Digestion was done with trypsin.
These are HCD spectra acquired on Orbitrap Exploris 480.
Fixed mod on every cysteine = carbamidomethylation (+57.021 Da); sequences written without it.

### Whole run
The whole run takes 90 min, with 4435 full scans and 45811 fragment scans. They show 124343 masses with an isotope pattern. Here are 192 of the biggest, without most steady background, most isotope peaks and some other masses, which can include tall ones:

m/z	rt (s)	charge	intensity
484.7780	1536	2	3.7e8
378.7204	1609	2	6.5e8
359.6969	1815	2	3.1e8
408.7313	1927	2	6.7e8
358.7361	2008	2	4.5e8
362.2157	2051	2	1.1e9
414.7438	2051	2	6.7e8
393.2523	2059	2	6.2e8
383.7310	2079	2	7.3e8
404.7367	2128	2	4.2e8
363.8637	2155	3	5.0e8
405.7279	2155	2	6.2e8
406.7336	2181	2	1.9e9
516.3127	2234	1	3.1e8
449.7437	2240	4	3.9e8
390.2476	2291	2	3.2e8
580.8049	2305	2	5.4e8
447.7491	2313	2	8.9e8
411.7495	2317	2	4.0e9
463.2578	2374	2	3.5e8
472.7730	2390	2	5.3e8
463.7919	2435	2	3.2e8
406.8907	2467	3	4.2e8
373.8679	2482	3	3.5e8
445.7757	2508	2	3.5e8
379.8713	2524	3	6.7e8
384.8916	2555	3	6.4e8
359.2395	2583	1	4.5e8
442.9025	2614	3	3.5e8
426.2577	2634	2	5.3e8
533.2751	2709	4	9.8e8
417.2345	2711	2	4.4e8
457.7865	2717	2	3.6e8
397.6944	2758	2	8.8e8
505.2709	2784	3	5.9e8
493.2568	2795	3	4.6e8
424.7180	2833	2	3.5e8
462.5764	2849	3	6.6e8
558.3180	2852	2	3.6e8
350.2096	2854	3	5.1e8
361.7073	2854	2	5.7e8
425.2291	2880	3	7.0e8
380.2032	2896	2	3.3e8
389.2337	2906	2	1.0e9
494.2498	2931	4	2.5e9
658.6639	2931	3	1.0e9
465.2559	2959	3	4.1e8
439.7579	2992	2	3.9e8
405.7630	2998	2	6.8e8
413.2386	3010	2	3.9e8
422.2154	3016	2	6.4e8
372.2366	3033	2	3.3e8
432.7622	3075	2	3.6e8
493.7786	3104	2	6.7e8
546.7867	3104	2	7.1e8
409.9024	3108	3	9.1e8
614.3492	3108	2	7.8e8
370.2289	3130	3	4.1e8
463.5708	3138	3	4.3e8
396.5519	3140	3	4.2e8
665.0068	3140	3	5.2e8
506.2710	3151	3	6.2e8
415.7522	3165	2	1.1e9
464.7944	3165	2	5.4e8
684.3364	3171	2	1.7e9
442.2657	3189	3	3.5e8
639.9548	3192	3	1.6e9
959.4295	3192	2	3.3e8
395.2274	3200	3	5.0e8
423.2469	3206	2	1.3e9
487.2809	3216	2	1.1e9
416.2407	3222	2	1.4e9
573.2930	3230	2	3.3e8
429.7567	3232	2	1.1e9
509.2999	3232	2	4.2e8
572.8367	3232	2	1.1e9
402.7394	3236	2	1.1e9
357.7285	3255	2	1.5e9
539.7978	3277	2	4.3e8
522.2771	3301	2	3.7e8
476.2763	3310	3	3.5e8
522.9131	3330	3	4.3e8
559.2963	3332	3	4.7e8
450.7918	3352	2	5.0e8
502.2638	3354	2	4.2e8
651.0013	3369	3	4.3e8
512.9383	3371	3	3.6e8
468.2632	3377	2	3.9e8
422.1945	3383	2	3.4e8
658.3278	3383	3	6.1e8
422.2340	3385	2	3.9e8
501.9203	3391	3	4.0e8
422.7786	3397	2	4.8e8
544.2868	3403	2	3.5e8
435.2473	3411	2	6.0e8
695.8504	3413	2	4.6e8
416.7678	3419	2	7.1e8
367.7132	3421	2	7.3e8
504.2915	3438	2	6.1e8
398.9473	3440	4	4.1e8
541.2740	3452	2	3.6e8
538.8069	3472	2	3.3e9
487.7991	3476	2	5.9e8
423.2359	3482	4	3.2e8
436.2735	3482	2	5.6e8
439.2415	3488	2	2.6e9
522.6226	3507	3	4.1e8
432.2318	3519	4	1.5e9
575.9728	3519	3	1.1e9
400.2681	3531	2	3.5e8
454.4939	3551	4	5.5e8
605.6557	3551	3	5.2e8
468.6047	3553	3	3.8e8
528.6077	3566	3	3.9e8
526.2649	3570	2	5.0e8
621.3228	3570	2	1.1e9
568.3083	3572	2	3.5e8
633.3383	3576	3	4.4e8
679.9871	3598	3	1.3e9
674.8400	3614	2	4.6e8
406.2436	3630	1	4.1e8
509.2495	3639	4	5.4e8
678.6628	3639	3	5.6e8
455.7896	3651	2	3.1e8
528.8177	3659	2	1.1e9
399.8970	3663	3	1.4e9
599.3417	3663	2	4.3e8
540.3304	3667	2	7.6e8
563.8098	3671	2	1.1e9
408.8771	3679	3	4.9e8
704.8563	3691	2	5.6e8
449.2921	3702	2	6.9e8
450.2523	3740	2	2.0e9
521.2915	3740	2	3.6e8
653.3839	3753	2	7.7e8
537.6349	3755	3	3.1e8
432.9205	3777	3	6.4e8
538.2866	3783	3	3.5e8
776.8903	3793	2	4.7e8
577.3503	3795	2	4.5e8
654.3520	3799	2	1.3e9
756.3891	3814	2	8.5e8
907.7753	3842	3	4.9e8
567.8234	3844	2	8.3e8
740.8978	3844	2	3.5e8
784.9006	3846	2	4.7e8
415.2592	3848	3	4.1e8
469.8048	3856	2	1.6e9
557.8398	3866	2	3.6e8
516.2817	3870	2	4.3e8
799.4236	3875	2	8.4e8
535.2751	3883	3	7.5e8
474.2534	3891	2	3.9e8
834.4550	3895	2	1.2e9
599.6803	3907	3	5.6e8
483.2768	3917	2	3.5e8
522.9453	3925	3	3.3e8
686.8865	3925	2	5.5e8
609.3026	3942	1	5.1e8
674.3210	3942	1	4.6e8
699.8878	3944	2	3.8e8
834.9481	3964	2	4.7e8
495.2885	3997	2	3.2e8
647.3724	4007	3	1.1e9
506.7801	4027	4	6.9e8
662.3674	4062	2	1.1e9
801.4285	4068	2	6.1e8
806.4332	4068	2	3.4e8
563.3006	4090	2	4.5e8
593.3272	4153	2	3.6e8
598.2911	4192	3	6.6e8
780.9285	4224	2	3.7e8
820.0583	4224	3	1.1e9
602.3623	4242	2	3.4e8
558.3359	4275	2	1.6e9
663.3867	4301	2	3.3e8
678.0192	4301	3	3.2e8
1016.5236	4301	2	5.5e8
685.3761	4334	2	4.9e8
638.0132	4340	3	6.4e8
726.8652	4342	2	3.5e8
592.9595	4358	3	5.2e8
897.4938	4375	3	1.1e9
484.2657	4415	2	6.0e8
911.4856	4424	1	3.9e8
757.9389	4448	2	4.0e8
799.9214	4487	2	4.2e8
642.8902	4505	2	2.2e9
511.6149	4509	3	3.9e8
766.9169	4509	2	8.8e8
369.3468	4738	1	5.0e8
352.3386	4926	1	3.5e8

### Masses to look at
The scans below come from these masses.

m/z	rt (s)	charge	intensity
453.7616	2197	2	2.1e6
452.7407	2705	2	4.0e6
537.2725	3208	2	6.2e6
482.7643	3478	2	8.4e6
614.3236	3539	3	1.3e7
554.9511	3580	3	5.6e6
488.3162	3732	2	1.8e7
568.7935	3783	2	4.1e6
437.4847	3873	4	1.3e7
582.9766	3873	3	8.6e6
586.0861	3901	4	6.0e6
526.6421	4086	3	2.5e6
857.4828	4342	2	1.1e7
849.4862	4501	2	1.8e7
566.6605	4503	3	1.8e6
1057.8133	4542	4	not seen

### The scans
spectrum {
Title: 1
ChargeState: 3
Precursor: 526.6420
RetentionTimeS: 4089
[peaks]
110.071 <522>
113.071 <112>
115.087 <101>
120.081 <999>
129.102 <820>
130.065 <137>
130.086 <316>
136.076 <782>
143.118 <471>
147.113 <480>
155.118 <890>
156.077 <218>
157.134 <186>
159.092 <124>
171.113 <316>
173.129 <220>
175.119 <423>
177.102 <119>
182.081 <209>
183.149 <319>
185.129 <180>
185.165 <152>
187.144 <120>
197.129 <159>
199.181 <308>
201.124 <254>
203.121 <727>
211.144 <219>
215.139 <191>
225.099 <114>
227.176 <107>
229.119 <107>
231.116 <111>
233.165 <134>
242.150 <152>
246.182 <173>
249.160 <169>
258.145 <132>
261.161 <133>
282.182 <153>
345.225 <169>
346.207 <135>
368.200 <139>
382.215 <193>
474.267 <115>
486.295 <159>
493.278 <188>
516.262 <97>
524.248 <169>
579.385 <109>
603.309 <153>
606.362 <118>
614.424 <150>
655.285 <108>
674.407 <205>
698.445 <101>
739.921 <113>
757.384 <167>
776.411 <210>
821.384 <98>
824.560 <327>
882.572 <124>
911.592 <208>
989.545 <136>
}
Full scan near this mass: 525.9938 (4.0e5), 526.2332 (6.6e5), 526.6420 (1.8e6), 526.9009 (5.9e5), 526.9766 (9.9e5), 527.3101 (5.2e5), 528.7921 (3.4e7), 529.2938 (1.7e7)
Ranked matches:
- VMGIEHSPILAALVK - 0.99
Peak annotations: y1 at 147.113, y2 at 246.182, y6 at 614.424, y8 at 824.560, y9 at 911.592, y13++ at 674.407, y14++ at 739.921, b2 at 231.116, y1-H2O at 129.102, y1-NH3 at 130.086, a2 at 203.121, internal PILAAL at 579.385, imm(H) at 110.071

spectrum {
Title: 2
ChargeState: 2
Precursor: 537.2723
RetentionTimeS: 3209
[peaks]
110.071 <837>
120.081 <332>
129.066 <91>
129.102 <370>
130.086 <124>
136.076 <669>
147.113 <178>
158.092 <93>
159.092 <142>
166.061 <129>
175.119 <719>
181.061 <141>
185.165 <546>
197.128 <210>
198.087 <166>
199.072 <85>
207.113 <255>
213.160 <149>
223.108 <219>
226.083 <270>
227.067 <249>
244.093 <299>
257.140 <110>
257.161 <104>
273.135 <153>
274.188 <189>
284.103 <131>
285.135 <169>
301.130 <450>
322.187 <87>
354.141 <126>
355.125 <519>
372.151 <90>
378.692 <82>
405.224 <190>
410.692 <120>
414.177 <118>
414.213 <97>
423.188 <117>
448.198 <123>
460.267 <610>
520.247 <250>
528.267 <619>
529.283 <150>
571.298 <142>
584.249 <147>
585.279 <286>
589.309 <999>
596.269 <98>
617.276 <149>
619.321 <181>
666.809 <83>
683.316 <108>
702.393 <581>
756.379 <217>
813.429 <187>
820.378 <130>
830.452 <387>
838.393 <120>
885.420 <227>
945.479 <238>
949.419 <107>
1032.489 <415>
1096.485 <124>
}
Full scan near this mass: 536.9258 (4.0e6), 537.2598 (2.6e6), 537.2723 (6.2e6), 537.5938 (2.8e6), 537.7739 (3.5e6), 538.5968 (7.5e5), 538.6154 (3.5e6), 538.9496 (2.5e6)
Ranked matches:
- QDQIEWVR - 0.99
Peak annotations: y1 at 175.119, y2 at 274.188, y3 at 460.267, y4 at 589.309, y5 at 702.393, y6 at 830.452, y7 at 945.479, b2 at 244.093, b3 at 372.151, y1-NH3 at 158.092, y2-NH3 at 257.161, y4-H2O at 571.298, y6-NH3 at 813.429, b2-H2O at 226.083, b2-NH3 at 227.067, b3-H2O at 354.141, b3-NH3 at 355.125, b5-H2O at 596.269, parent-H2O++ at 528.267, imm(W) at 159.092
Likely co-fragmented peptide: VLYHFEHVDM[+15.9949]FR (3+, m/z 536.93): b2 at 213.160, y2 at 322.187, y4 at 584.249, y5 at 683.316, y6 at 820.378, y7 at 949.419, y8 at 1096.485

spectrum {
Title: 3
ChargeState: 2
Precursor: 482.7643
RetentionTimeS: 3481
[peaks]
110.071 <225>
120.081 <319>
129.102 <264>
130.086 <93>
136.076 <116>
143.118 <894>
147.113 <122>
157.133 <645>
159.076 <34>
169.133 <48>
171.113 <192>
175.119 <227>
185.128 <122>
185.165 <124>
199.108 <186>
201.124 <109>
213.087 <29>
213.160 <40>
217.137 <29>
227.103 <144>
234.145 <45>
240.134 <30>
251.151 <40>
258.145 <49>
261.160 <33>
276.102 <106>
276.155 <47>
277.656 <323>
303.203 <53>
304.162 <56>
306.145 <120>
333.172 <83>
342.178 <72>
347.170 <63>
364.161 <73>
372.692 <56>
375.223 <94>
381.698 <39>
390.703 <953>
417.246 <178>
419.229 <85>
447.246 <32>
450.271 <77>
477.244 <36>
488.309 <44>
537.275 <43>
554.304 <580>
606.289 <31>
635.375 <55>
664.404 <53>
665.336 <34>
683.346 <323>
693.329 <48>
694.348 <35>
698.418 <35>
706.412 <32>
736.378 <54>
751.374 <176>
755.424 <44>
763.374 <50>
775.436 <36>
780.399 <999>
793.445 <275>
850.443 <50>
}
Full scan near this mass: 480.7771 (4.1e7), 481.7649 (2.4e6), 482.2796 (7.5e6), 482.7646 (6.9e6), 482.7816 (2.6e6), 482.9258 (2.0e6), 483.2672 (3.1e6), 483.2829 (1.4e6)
Ranked matches:
- ALPEHLER - 0.99
Peak annotations: y1 at 175.119, y2 at 304.162, y3 at 417.246, y4 at 554.304, y4++ at 277.656, y5 at 683.346, y5++ at 342.178, y6 at 780.399, y6++ at 390.703, y7++ at 447.246, b2 at 185.128, y4-NH3 at 537.275, y5-H2O at 665.336, y5-H2O++ at 333.172, y6-NH3 at 763.374, y6-H2O++ at 381.698, a2 at 157.133, internal PE-CO at 199.108, internal PE at 227.103, internal HL at 251.151, internal PEH at 364.161, internal LPEH at 477.244, internal PEHLE at 606.289, imm(H) at 110.071

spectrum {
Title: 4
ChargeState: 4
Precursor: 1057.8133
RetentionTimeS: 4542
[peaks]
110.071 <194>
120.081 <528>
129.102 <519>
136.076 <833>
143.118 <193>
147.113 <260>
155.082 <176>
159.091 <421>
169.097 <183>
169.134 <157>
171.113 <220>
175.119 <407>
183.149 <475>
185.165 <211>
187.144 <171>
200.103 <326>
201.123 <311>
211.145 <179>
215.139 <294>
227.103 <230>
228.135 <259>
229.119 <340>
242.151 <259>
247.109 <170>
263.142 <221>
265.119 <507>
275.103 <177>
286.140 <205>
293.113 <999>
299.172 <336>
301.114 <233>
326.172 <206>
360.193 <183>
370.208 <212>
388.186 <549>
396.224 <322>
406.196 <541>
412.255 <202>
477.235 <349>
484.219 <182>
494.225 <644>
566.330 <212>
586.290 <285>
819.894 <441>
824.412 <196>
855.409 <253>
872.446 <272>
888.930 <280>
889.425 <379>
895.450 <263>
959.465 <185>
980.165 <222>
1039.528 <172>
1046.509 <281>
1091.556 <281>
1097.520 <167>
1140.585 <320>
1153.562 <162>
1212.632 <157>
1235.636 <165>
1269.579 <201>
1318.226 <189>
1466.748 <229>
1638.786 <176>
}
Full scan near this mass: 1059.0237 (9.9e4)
Ranked matches: unknown

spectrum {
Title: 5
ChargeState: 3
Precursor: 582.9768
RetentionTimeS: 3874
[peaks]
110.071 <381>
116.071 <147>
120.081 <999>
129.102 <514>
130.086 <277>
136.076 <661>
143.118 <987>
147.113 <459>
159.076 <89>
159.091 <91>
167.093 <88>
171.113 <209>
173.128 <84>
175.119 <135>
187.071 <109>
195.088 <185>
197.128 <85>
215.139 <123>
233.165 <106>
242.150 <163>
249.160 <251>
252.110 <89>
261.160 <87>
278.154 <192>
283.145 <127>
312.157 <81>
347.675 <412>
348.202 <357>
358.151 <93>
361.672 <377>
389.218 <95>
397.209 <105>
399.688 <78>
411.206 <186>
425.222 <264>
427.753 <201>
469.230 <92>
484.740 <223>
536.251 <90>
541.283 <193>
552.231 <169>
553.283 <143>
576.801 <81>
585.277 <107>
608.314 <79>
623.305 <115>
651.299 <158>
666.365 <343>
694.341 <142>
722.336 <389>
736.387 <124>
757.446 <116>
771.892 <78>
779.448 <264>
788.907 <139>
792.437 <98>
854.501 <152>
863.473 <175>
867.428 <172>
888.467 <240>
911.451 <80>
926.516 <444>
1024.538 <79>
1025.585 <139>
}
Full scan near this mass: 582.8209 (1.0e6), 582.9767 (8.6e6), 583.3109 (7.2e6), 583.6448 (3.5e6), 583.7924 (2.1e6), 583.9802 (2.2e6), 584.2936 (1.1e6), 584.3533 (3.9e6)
Ranked matches:
- AVGHGYHVFILQFMK - 0.99
Peak annotations: y1 at 147.113, y2 at 278.154, y3 at 425.222, y4 at 553.283, y5 at 666.365, y6 at 779.448, y7 at 926.516, y8 at 1025.585, y13++ at 788.907, b2 at 171.113, b6 at 585.277, b7 at 722.336, b7++ at 361.672, b8++ at 411.206, b9++ at 484.740, b10++ at 541.283, y1-H2O at 129.102, y1-NH3 at 130.086, y4-NH3 at 536.251, a2 at 143.118, a7 at 694.341, internal GH-CO at 167.093, internal GH at 195.088, internal FI-CO at 233.165, internal LQ at 242.150, internal GHG at 252.110, internal FI at 261.160, internal HGY at 358.151, internal LQF at 389.218, imm(H) at 110.071, imm(F) at 120.081, imm(Y) at 136.076

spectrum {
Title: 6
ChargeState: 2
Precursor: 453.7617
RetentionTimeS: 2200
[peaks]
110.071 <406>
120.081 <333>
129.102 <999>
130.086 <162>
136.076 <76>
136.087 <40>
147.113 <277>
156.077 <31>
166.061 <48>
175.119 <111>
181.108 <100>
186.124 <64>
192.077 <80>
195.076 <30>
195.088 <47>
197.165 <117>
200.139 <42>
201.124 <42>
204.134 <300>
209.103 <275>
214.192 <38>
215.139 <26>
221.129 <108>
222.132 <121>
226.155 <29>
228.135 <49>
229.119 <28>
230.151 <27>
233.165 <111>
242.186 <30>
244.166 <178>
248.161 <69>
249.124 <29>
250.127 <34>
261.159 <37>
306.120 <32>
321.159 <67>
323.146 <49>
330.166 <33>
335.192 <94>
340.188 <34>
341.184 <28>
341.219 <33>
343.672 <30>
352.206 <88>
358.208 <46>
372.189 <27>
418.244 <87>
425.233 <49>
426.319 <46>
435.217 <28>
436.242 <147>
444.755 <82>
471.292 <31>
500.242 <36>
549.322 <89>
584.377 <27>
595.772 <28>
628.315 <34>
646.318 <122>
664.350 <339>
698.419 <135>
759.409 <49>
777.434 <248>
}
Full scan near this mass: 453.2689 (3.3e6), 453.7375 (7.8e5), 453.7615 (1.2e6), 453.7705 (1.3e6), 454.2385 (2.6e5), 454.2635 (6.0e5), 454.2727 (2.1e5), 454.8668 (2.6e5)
Ranked matches:
- AHNILNPK - 0.99
Peak annotations: y1 at 147.113, y2 at 244.166, y3 at 358.208, y4 at 471.292, y5 at 584.377, y6 at 698.419, y7++ at 418.244, b2 at 209.103, b3 at 323.146, y1-H2O at 129.102, y1-NH3 at 130.086, y2-H2O at 226.155, y3-NH3 at 341.184, b3-NH3 at 306.120, a2 at 181.108, parent-H2O++ at 444.755, internal NIL at 341.219, imm(H) at 110.071

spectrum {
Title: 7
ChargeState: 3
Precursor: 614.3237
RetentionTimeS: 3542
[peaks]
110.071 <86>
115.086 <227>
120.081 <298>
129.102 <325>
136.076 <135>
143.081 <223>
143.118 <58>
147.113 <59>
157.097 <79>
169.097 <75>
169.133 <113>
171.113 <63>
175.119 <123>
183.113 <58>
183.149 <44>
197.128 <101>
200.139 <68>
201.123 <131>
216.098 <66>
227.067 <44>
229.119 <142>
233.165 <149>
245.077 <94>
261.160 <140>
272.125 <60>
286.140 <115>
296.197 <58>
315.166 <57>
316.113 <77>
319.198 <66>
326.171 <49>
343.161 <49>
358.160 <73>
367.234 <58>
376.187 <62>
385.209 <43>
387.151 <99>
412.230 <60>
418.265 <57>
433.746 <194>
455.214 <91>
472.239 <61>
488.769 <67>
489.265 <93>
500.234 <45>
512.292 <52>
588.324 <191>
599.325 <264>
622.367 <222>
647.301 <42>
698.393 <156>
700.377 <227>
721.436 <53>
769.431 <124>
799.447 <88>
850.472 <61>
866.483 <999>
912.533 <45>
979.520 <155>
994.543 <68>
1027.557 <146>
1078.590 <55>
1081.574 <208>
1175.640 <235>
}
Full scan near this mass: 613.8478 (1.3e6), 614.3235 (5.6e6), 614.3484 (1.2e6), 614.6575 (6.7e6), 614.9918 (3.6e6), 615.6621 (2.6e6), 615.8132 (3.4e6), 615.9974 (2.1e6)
Ranked matches:
- AAEDLFLSQPAVSSHIR - 0.99
Peak annotations: y1 at 175.119, y4 at 512.292, y5 at 599.325, y6 at 698.393, y7 at 769.431, y8 at 866.483, y8++ at 433.746, y9 at 994.543, y10 at 1081.574, b2 at 143.081, b3 at 272.125, b4 at 387.151, b5 at 500.234, b6 at 647.301, y9-H2O++ at 488.769, y9-NH3++ at 489.265, a2 at 115.086, a5 at 472.239, internal AV-CO at 143.118, internal PA at 169.097, internal AV at 171.113, internal LS-H2O at 183.113, internal LS at 201.123, internal SQ at 216.098, internal ED-H2O at 227.067, internal DL at 229.119, internal LF-CO at 233.165, internal ED at 245.077, internal LF at 261.160, internal AED at 316.113, internal EDL at 358.160, internal DLF at 376.187, imm(H) at 110.071, imm(F) at 120.081

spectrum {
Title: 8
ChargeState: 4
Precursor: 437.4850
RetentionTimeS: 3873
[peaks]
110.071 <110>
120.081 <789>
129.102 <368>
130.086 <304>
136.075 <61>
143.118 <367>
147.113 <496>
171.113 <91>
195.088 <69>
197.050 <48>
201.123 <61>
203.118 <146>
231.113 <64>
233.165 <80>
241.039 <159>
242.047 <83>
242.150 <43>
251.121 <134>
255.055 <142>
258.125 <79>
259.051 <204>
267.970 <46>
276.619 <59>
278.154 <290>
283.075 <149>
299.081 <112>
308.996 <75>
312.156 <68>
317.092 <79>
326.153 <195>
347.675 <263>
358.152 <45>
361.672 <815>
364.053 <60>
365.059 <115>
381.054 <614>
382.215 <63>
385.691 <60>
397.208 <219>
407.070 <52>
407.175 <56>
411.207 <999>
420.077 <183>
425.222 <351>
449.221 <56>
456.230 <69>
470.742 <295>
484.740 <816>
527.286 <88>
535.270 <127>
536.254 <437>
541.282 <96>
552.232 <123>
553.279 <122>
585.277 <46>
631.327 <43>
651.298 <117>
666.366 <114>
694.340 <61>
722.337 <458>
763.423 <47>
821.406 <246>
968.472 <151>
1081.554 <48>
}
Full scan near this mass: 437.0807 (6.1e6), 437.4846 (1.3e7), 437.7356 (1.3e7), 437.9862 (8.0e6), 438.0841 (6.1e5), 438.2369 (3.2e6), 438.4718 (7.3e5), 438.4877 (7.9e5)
The same neutral mass as scan 5, at another charge and at about the same time. The peaks in common include that scan's b8++, b9++, b10++, y1, y2, y3, y4 and y5.
Ranked matches:
- AVGHGYHVFILQFMK - 0.99
Peak annotations: y1 at 147.113, y2 at 278.154, y3 at 425.222, y4 at 553.279, y5 at 666.366, b2 at 171.113, b6 at 585.277, b7 at 722.337, b7++ at 361.672, b8 at 821.406, b8++ at 411.207, b9 at 968.472, b9++ at 484.740, b10 at 1081.554, b10++ at 541.282, y1-H2O at 129.102, y1-NH3 at 130.086, y4-H2O at 535.270, y4-NH3 at 536.254, a2 at 143.118, a7 at 694.340, internal GH at 195.088, internal LQ at 242.150, internal HGY at 358.152, internal QFM at 407.175, imm(H) at 110.071, imm(F) at 120.081, imm(Y) at 136.075

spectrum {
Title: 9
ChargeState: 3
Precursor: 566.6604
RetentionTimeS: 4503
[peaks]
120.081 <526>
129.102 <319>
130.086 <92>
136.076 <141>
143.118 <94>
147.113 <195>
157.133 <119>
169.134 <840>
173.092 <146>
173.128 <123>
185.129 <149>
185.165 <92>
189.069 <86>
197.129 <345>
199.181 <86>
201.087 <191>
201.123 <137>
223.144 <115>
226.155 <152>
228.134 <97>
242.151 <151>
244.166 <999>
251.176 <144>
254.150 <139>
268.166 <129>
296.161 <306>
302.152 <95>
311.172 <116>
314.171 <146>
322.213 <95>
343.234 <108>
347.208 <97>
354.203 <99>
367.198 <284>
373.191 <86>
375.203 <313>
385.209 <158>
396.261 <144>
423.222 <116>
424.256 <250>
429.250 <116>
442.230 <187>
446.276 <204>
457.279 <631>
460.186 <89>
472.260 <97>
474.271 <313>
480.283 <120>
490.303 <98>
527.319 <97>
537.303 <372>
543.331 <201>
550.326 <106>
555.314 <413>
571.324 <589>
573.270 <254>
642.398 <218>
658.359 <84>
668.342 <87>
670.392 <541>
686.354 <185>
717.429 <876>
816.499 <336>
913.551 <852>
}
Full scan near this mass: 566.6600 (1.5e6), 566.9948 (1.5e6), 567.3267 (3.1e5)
Ranked matches:
- EAIALGMVPVGGLFVPK - 0.99
Peak annotations: y1 at 147.113, y2 at 244.166, y3 at 343.234, y4 at 490.303, y7 at 717.429, y8 at 816.499, y9 at 913.551, y9++ at 457.279, b2 at 201.087, b3 at 314.171, b4 at 385.209, b6 at 555.314, b7 at 686.354, y1-H2O at 129.102, y1-NH3 at 130.086, y2-H2O at 226.155, b3-H2O at 296.161, b4-H2O at 367.198, b5-H2O at 480.283, b6-H2O at 537.303, b7-H2O at 668.342, a2 at 173.092, a6 at 527.319, a7 at 658.359, internal AI-CO at 157.133, internal VP-CO at 169.134, internal AI at 185.129, internal GM at 189.069, internal VP at 197.129, internal GGL at 228.134, internal ALG at 242.151, internal PVG at 254.150, internal LGM at 302.152, internal PVGG at 311.172, internal ALGM at 373.191, internal GGLF at 375.203, internal PVGGL at 424.256, internal PVGGLF at 571.324, imm(F) at 120.081

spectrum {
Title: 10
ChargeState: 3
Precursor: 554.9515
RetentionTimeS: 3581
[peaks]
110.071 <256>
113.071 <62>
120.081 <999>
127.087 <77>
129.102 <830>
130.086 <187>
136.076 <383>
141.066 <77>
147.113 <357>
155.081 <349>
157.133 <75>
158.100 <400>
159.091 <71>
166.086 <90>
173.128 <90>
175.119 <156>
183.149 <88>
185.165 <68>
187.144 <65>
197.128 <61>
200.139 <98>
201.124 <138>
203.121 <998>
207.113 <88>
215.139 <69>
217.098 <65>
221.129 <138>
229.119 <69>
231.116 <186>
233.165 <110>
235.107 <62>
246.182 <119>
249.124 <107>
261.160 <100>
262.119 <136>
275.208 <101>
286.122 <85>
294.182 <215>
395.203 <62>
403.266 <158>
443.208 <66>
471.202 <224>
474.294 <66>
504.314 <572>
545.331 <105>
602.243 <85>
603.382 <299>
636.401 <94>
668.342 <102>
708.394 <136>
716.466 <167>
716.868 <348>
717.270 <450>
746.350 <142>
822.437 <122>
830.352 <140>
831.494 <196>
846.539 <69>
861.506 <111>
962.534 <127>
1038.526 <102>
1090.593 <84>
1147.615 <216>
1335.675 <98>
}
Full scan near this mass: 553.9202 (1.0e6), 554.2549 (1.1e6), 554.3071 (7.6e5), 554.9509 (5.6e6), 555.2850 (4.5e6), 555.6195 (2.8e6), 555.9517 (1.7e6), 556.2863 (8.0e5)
Ranked matches:
- MVPGMGGAMDLVTGAKK - 0.99
Peak annotations: y1 at 147.113, y2 at 275.208, y4 at 403.266, y5 at 504.314, y6 at 603.382, y7 at 716.466, y8 at 831.494, y9 at 962.534, y11 at 1090.593, y12 at 1147.615, y14 at 1335.675, y14++ at 668.342, y15++ at 716.868, b2 at 231.116, y1-H2O at 129.102, y1-NH3 at 130.086, a2 at 203.121, internal PGM at 286.122, internal PGMGGA at 471.202

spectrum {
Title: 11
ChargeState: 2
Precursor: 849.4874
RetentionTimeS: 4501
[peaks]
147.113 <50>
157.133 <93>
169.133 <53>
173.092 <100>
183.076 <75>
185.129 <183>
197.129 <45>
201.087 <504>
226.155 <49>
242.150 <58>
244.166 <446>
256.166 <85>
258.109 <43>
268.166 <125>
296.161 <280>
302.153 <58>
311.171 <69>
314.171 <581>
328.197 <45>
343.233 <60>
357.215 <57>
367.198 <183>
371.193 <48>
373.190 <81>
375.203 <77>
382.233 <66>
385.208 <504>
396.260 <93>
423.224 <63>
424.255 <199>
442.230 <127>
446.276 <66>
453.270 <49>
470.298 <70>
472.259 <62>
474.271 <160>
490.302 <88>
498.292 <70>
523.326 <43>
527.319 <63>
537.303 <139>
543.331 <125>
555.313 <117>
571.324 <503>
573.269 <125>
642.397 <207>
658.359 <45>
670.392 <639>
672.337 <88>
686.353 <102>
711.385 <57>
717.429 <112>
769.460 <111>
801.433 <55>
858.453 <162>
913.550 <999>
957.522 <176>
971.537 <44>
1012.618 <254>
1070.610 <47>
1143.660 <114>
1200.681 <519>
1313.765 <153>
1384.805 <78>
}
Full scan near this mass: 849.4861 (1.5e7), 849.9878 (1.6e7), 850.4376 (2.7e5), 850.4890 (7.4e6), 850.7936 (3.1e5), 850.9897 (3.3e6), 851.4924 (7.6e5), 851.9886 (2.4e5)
The same neutral mass as scan 9, at another charge and at about the same time. Shared peaks include that scan's b6, b7, y1, y2, y3, y4, y7 and y9.
Ranked matches:
- EAIALGMVPVGGLFVPK - 0.99
Peak annotations: y1 at 147.113, y2 at 244.166, y3 at 343.233, y4 at 490.302, y7 at 717.429, y9 at 913.550, y10 at 1012.618, y11 at 1143.660, y12 at 1200.681, y13 at 1313.765, y14 at 1384.805, b2 at 201.087, b3 at 314.171, b4 at 385.208, b5 at 498.292, b6 at 555.313, b7 at 686.353, y2-H2O at 226.155, b2-H2O at 183.076, b3-H2O at 296.161, b4-H2O at 367.198, b6-H2O at 537.303, a2 at 173.092, a4 at 357.215, a5 at 470.298, a6 at 527.319, a7 at 658.359, internal AI-CO at 157.133, internal VP-CO at 169.133, internal AI at 185.129, internal VP at 197.129, internal ALG at 242.150, internal AIA at 256.166, internal LGM at 302.153, internal PVGG at 311.171, internal ALGM at 373.190, internal GGLF at 375.203, internal PVGGL at 424.255, internal PVGGLF at 571.324

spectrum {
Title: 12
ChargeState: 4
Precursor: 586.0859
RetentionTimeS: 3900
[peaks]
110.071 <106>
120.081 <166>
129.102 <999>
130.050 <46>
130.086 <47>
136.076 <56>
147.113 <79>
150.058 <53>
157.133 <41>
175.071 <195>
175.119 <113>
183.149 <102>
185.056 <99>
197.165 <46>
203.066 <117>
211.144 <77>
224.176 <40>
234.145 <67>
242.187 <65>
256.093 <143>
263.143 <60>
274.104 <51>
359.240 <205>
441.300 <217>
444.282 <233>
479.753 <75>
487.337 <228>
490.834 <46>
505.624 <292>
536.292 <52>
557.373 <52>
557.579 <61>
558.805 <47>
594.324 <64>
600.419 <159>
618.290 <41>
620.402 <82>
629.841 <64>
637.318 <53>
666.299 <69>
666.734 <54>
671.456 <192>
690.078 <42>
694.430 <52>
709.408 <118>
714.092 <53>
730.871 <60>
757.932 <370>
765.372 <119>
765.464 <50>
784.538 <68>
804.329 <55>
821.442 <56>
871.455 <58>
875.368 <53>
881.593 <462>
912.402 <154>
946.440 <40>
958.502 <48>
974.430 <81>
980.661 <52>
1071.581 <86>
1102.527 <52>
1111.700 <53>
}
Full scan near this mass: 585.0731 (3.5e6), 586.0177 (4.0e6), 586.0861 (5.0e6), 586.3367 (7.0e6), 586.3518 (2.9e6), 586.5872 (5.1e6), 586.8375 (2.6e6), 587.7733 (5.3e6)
Ranked matches: unidentified

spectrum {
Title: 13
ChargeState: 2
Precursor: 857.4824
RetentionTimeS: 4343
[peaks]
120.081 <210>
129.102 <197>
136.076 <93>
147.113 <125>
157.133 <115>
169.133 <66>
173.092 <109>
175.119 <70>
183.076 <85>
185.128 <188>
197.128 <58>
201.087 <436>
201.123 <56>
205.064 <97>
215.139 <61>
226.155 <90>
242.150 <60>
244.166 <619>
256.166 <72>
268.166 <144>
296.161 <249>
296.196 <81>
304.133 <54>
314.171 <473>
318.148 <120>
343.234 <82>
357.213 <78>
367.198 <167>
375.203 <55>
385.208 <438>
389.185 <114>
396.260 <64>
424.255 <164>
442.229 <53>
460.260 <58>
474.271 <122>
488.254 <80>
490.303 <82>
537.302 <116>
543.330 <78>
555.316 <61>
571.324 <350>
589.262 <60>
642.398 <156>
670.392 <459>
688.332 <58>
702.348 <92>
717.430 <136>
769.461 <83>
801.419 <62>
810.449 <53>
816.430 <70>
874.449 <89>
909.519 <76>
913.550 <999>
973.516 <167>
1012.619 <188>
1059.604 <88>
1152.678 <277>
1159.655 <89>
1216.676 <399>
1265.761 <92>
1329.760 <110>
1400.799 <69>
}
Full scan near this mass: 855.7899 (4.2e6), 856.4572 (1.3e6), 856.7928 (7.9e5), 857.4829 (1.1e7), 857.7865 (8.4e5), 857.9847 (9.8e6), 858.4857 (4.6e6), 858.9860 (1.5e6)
Compared with scan 11, the neutral mass is about 15.99 Da heavier. Recurring here: that scan's b6, y1, y2, y3, y4, y7, y9 and y10. Moved by the same mass: that scan's b7 to 702.348, y11 to 1159.655, y12 to 1216.676, y13 to 1329.760, y14 to 1400.799.
Ranked matches:
- EAIALGM[+15.9949]VPVGGLFVPK - 0.99
Peak annotations: y1 at 147.113, y2 at 244.166, y3 at 343.234, y4 at 490.303, y7 at 717.430, y9 at 913.550, y10 at 1012.619, y11 at 1159.655, y12 at 1216.676, y13 at 1329.760, y14 at 1400.799, b2 at 201.087, b3 at 314.171, b4 at 385.208, b6 at 555.316, b7 at 702.348, b8 at 801.419, y1-H2O at 129.102, y2-H2O at 226.155, y12-CH4SO at 1152.678, y13-CH4SO at 1265.761, b2-H2O at 183.076, b3-H2O at 296.161, b4-H2O at 367.198, b6-H2O at 537.302, a2 at 173.092, a4 at 357.213, internal AI-CO at 157.133, internal VP-CO at 169.133, internal AI at 185.128, internal VP at 197.128, internal GM[+15.9949] at 205.064, internal ALG at 242.150, internal AIA at 256.166, internal VPV at 296.196, internal GM[+15.9949]V at 304.133, internal LGM[+15.9949] at 318.148, internal GGLF at 375.203, internal ALGM[+15.9949] at 389.185, internal PVGGL at 424.255, internal PVGGLF at 571.324, imm(F) at 120.081

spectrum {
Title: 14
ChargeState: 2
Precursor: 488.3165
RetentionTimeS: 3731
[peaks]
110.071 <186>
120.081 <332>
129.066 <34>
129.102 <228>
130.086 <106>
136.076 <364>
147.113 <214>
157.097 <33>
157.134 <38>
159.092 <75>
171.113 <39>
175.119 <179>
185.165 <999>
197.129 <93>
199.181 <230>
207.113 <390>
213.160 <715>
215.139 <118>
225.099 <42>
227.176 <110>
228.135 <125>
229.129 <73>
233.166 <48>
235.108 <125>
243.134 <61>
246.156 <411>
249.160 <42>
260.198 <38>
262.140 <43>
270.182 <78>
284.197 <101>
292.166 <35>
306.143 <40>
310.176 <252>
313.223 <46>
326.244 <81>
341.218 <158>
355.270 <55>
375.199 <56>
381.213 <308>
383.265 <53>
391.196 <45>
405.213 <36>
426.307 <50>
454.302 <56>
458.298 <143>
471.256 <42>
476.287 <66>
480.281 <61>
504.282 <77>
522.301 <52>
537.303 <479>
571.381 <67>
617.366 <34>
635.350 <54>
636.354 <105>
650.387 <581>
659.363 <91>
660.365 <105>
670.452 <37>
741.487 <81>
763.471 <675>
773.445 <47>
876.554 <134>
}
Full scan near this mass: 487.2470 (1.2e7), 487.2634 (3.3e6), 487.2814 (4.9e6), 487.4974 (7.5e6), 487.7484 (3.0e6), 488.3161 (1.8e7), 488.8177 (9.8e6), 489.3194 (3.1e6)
Ranked matches:
- VLILGVAYK - 0.99
Peak annotations: y1 at 147.113, y2 at 310.176, y3 at 381.213, y4 at 480.281, y5 at 537.303, y6 at 650.387, y7 at 763.471, y8 at 876.554, b2 at 213.160, b3 at 326.244, y1-H2O at 129.102, y1-NH3 at 130.086, y2-H2O at 292.166, a2 at 185.165, internal GV at 157.097, internal LG at 171.113, internal LI-CO at 199.181, internal AY-CO at 207.113, internal LI at 227.176, internal GVA at 228.135, internal AY at 235.108, internal LGV at 270.182, internal ILG at 284.197, internal LGVA at 341.218, internal ILGV at 383.265, internal GVAY at 391.196, imm(Y) at 136.076

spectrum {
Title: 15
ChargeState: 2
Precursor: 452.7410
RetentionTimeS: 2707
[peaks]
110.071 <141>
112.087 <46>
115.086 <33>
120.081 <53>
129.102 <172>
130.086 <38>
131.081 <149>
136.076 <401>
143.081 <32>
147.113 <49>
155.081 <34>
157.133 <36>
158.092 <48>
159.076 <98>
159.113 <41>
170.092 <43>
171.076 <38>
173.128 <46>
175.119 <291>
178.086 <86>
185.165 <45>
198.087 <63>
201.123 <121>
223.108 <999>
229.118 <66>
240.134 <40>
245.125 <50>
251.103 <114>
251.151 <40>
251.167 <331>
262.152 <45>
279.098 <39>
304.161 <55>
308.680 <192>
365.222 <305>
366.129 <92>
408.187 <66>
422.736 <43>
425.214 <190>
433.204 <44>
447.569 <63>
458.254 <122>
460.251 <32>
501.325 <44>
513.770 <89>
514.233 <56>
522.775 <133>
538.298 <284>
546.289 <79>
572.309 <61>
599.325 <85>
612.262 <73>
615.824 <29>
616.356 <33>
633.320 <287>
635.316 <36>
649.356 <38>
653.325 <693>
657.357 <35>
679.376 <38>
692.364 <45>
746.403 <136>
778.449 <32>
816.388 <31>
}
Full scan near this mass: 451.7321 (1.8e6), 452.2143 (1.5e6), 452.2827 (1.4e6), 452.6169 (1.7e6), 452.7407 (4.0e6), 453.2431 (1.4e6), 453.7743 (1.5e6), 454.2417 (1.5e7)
Ranked matches:
- SALSIEER - 0.99
Peak annotations: y1 at 175.119, y2 at 304.161, y3 at 433.204, y4 at 546.289, y5 at 633.320, y6 at 746.403, b2 at 159.076, y1-NH3 at 158.092, a2 at 131.081, imm(R-NH3) at 112.087

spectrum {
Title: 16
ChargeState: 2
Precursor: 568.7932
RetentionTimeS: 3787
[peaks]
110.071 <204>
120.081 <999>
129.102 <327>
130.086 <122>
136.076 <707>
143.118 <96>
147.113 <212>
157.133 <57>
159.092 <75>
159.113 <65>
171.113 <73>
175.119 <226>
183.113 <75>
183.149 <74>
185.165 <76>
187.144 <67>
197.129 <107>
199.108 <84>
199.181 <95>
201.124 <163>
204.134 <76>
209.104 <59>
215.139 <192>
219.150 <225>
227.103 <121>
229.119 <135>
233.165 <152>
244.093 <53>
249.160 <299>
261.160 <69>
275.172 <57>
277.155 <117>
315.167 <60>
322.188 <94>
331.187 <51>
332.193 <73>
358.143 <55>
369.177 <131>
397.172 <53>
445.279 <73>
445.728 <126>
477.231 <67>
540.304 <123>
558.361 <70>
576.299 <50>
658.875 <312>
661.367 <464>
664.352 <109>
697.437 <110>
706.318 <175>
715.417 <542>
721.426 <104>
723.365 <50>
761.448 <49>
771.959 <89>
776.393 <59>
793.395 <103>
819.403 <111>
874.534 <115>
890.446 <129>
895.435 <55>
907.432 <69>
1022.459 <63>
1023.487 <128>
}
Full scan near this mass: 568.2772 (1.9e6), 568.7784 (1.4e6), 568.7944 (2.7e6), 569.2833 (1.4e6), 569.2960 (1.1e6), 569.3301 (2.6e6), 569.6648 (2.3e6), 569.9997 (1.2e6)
Ranked matches:
- LGFLCEIER - 0.99
Peak annotations: y1 at 175.119, y5 at 706.318, y6 at 819.403, y8 at 1023.487, b2 at 171.113, a2 at 143.118, imm(F) at 120.081

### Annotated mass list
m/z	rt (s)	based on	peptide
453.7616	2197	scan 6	AHNILNPK
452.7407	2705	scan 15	SALSIEER
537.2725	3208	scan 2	QDQIEWVR
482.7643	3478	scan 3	ALPEHLER
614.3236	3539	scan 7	AAEDLFLSQPAVSSHIR
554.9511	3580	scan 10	MVPGMGGAMDLVTGAKK
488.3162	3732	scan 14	VLILGVAYK
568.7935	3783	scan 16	LGFLCEIER
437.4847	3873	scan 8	AVGHGYHVFILQFMK
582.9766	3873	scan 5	AVGHGYHVFILQFMK
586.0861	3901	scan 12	unknown
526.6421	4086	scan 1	VMGIEHSPILAALVK
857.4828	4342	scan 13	EAIALGM[+15.9949]VPVGGLFVPK
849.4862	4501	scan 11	EAIALGMVPVGGLFVPK
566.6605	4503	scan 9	EAIALGMVPVGGLFVPK
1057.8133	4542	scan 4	unknown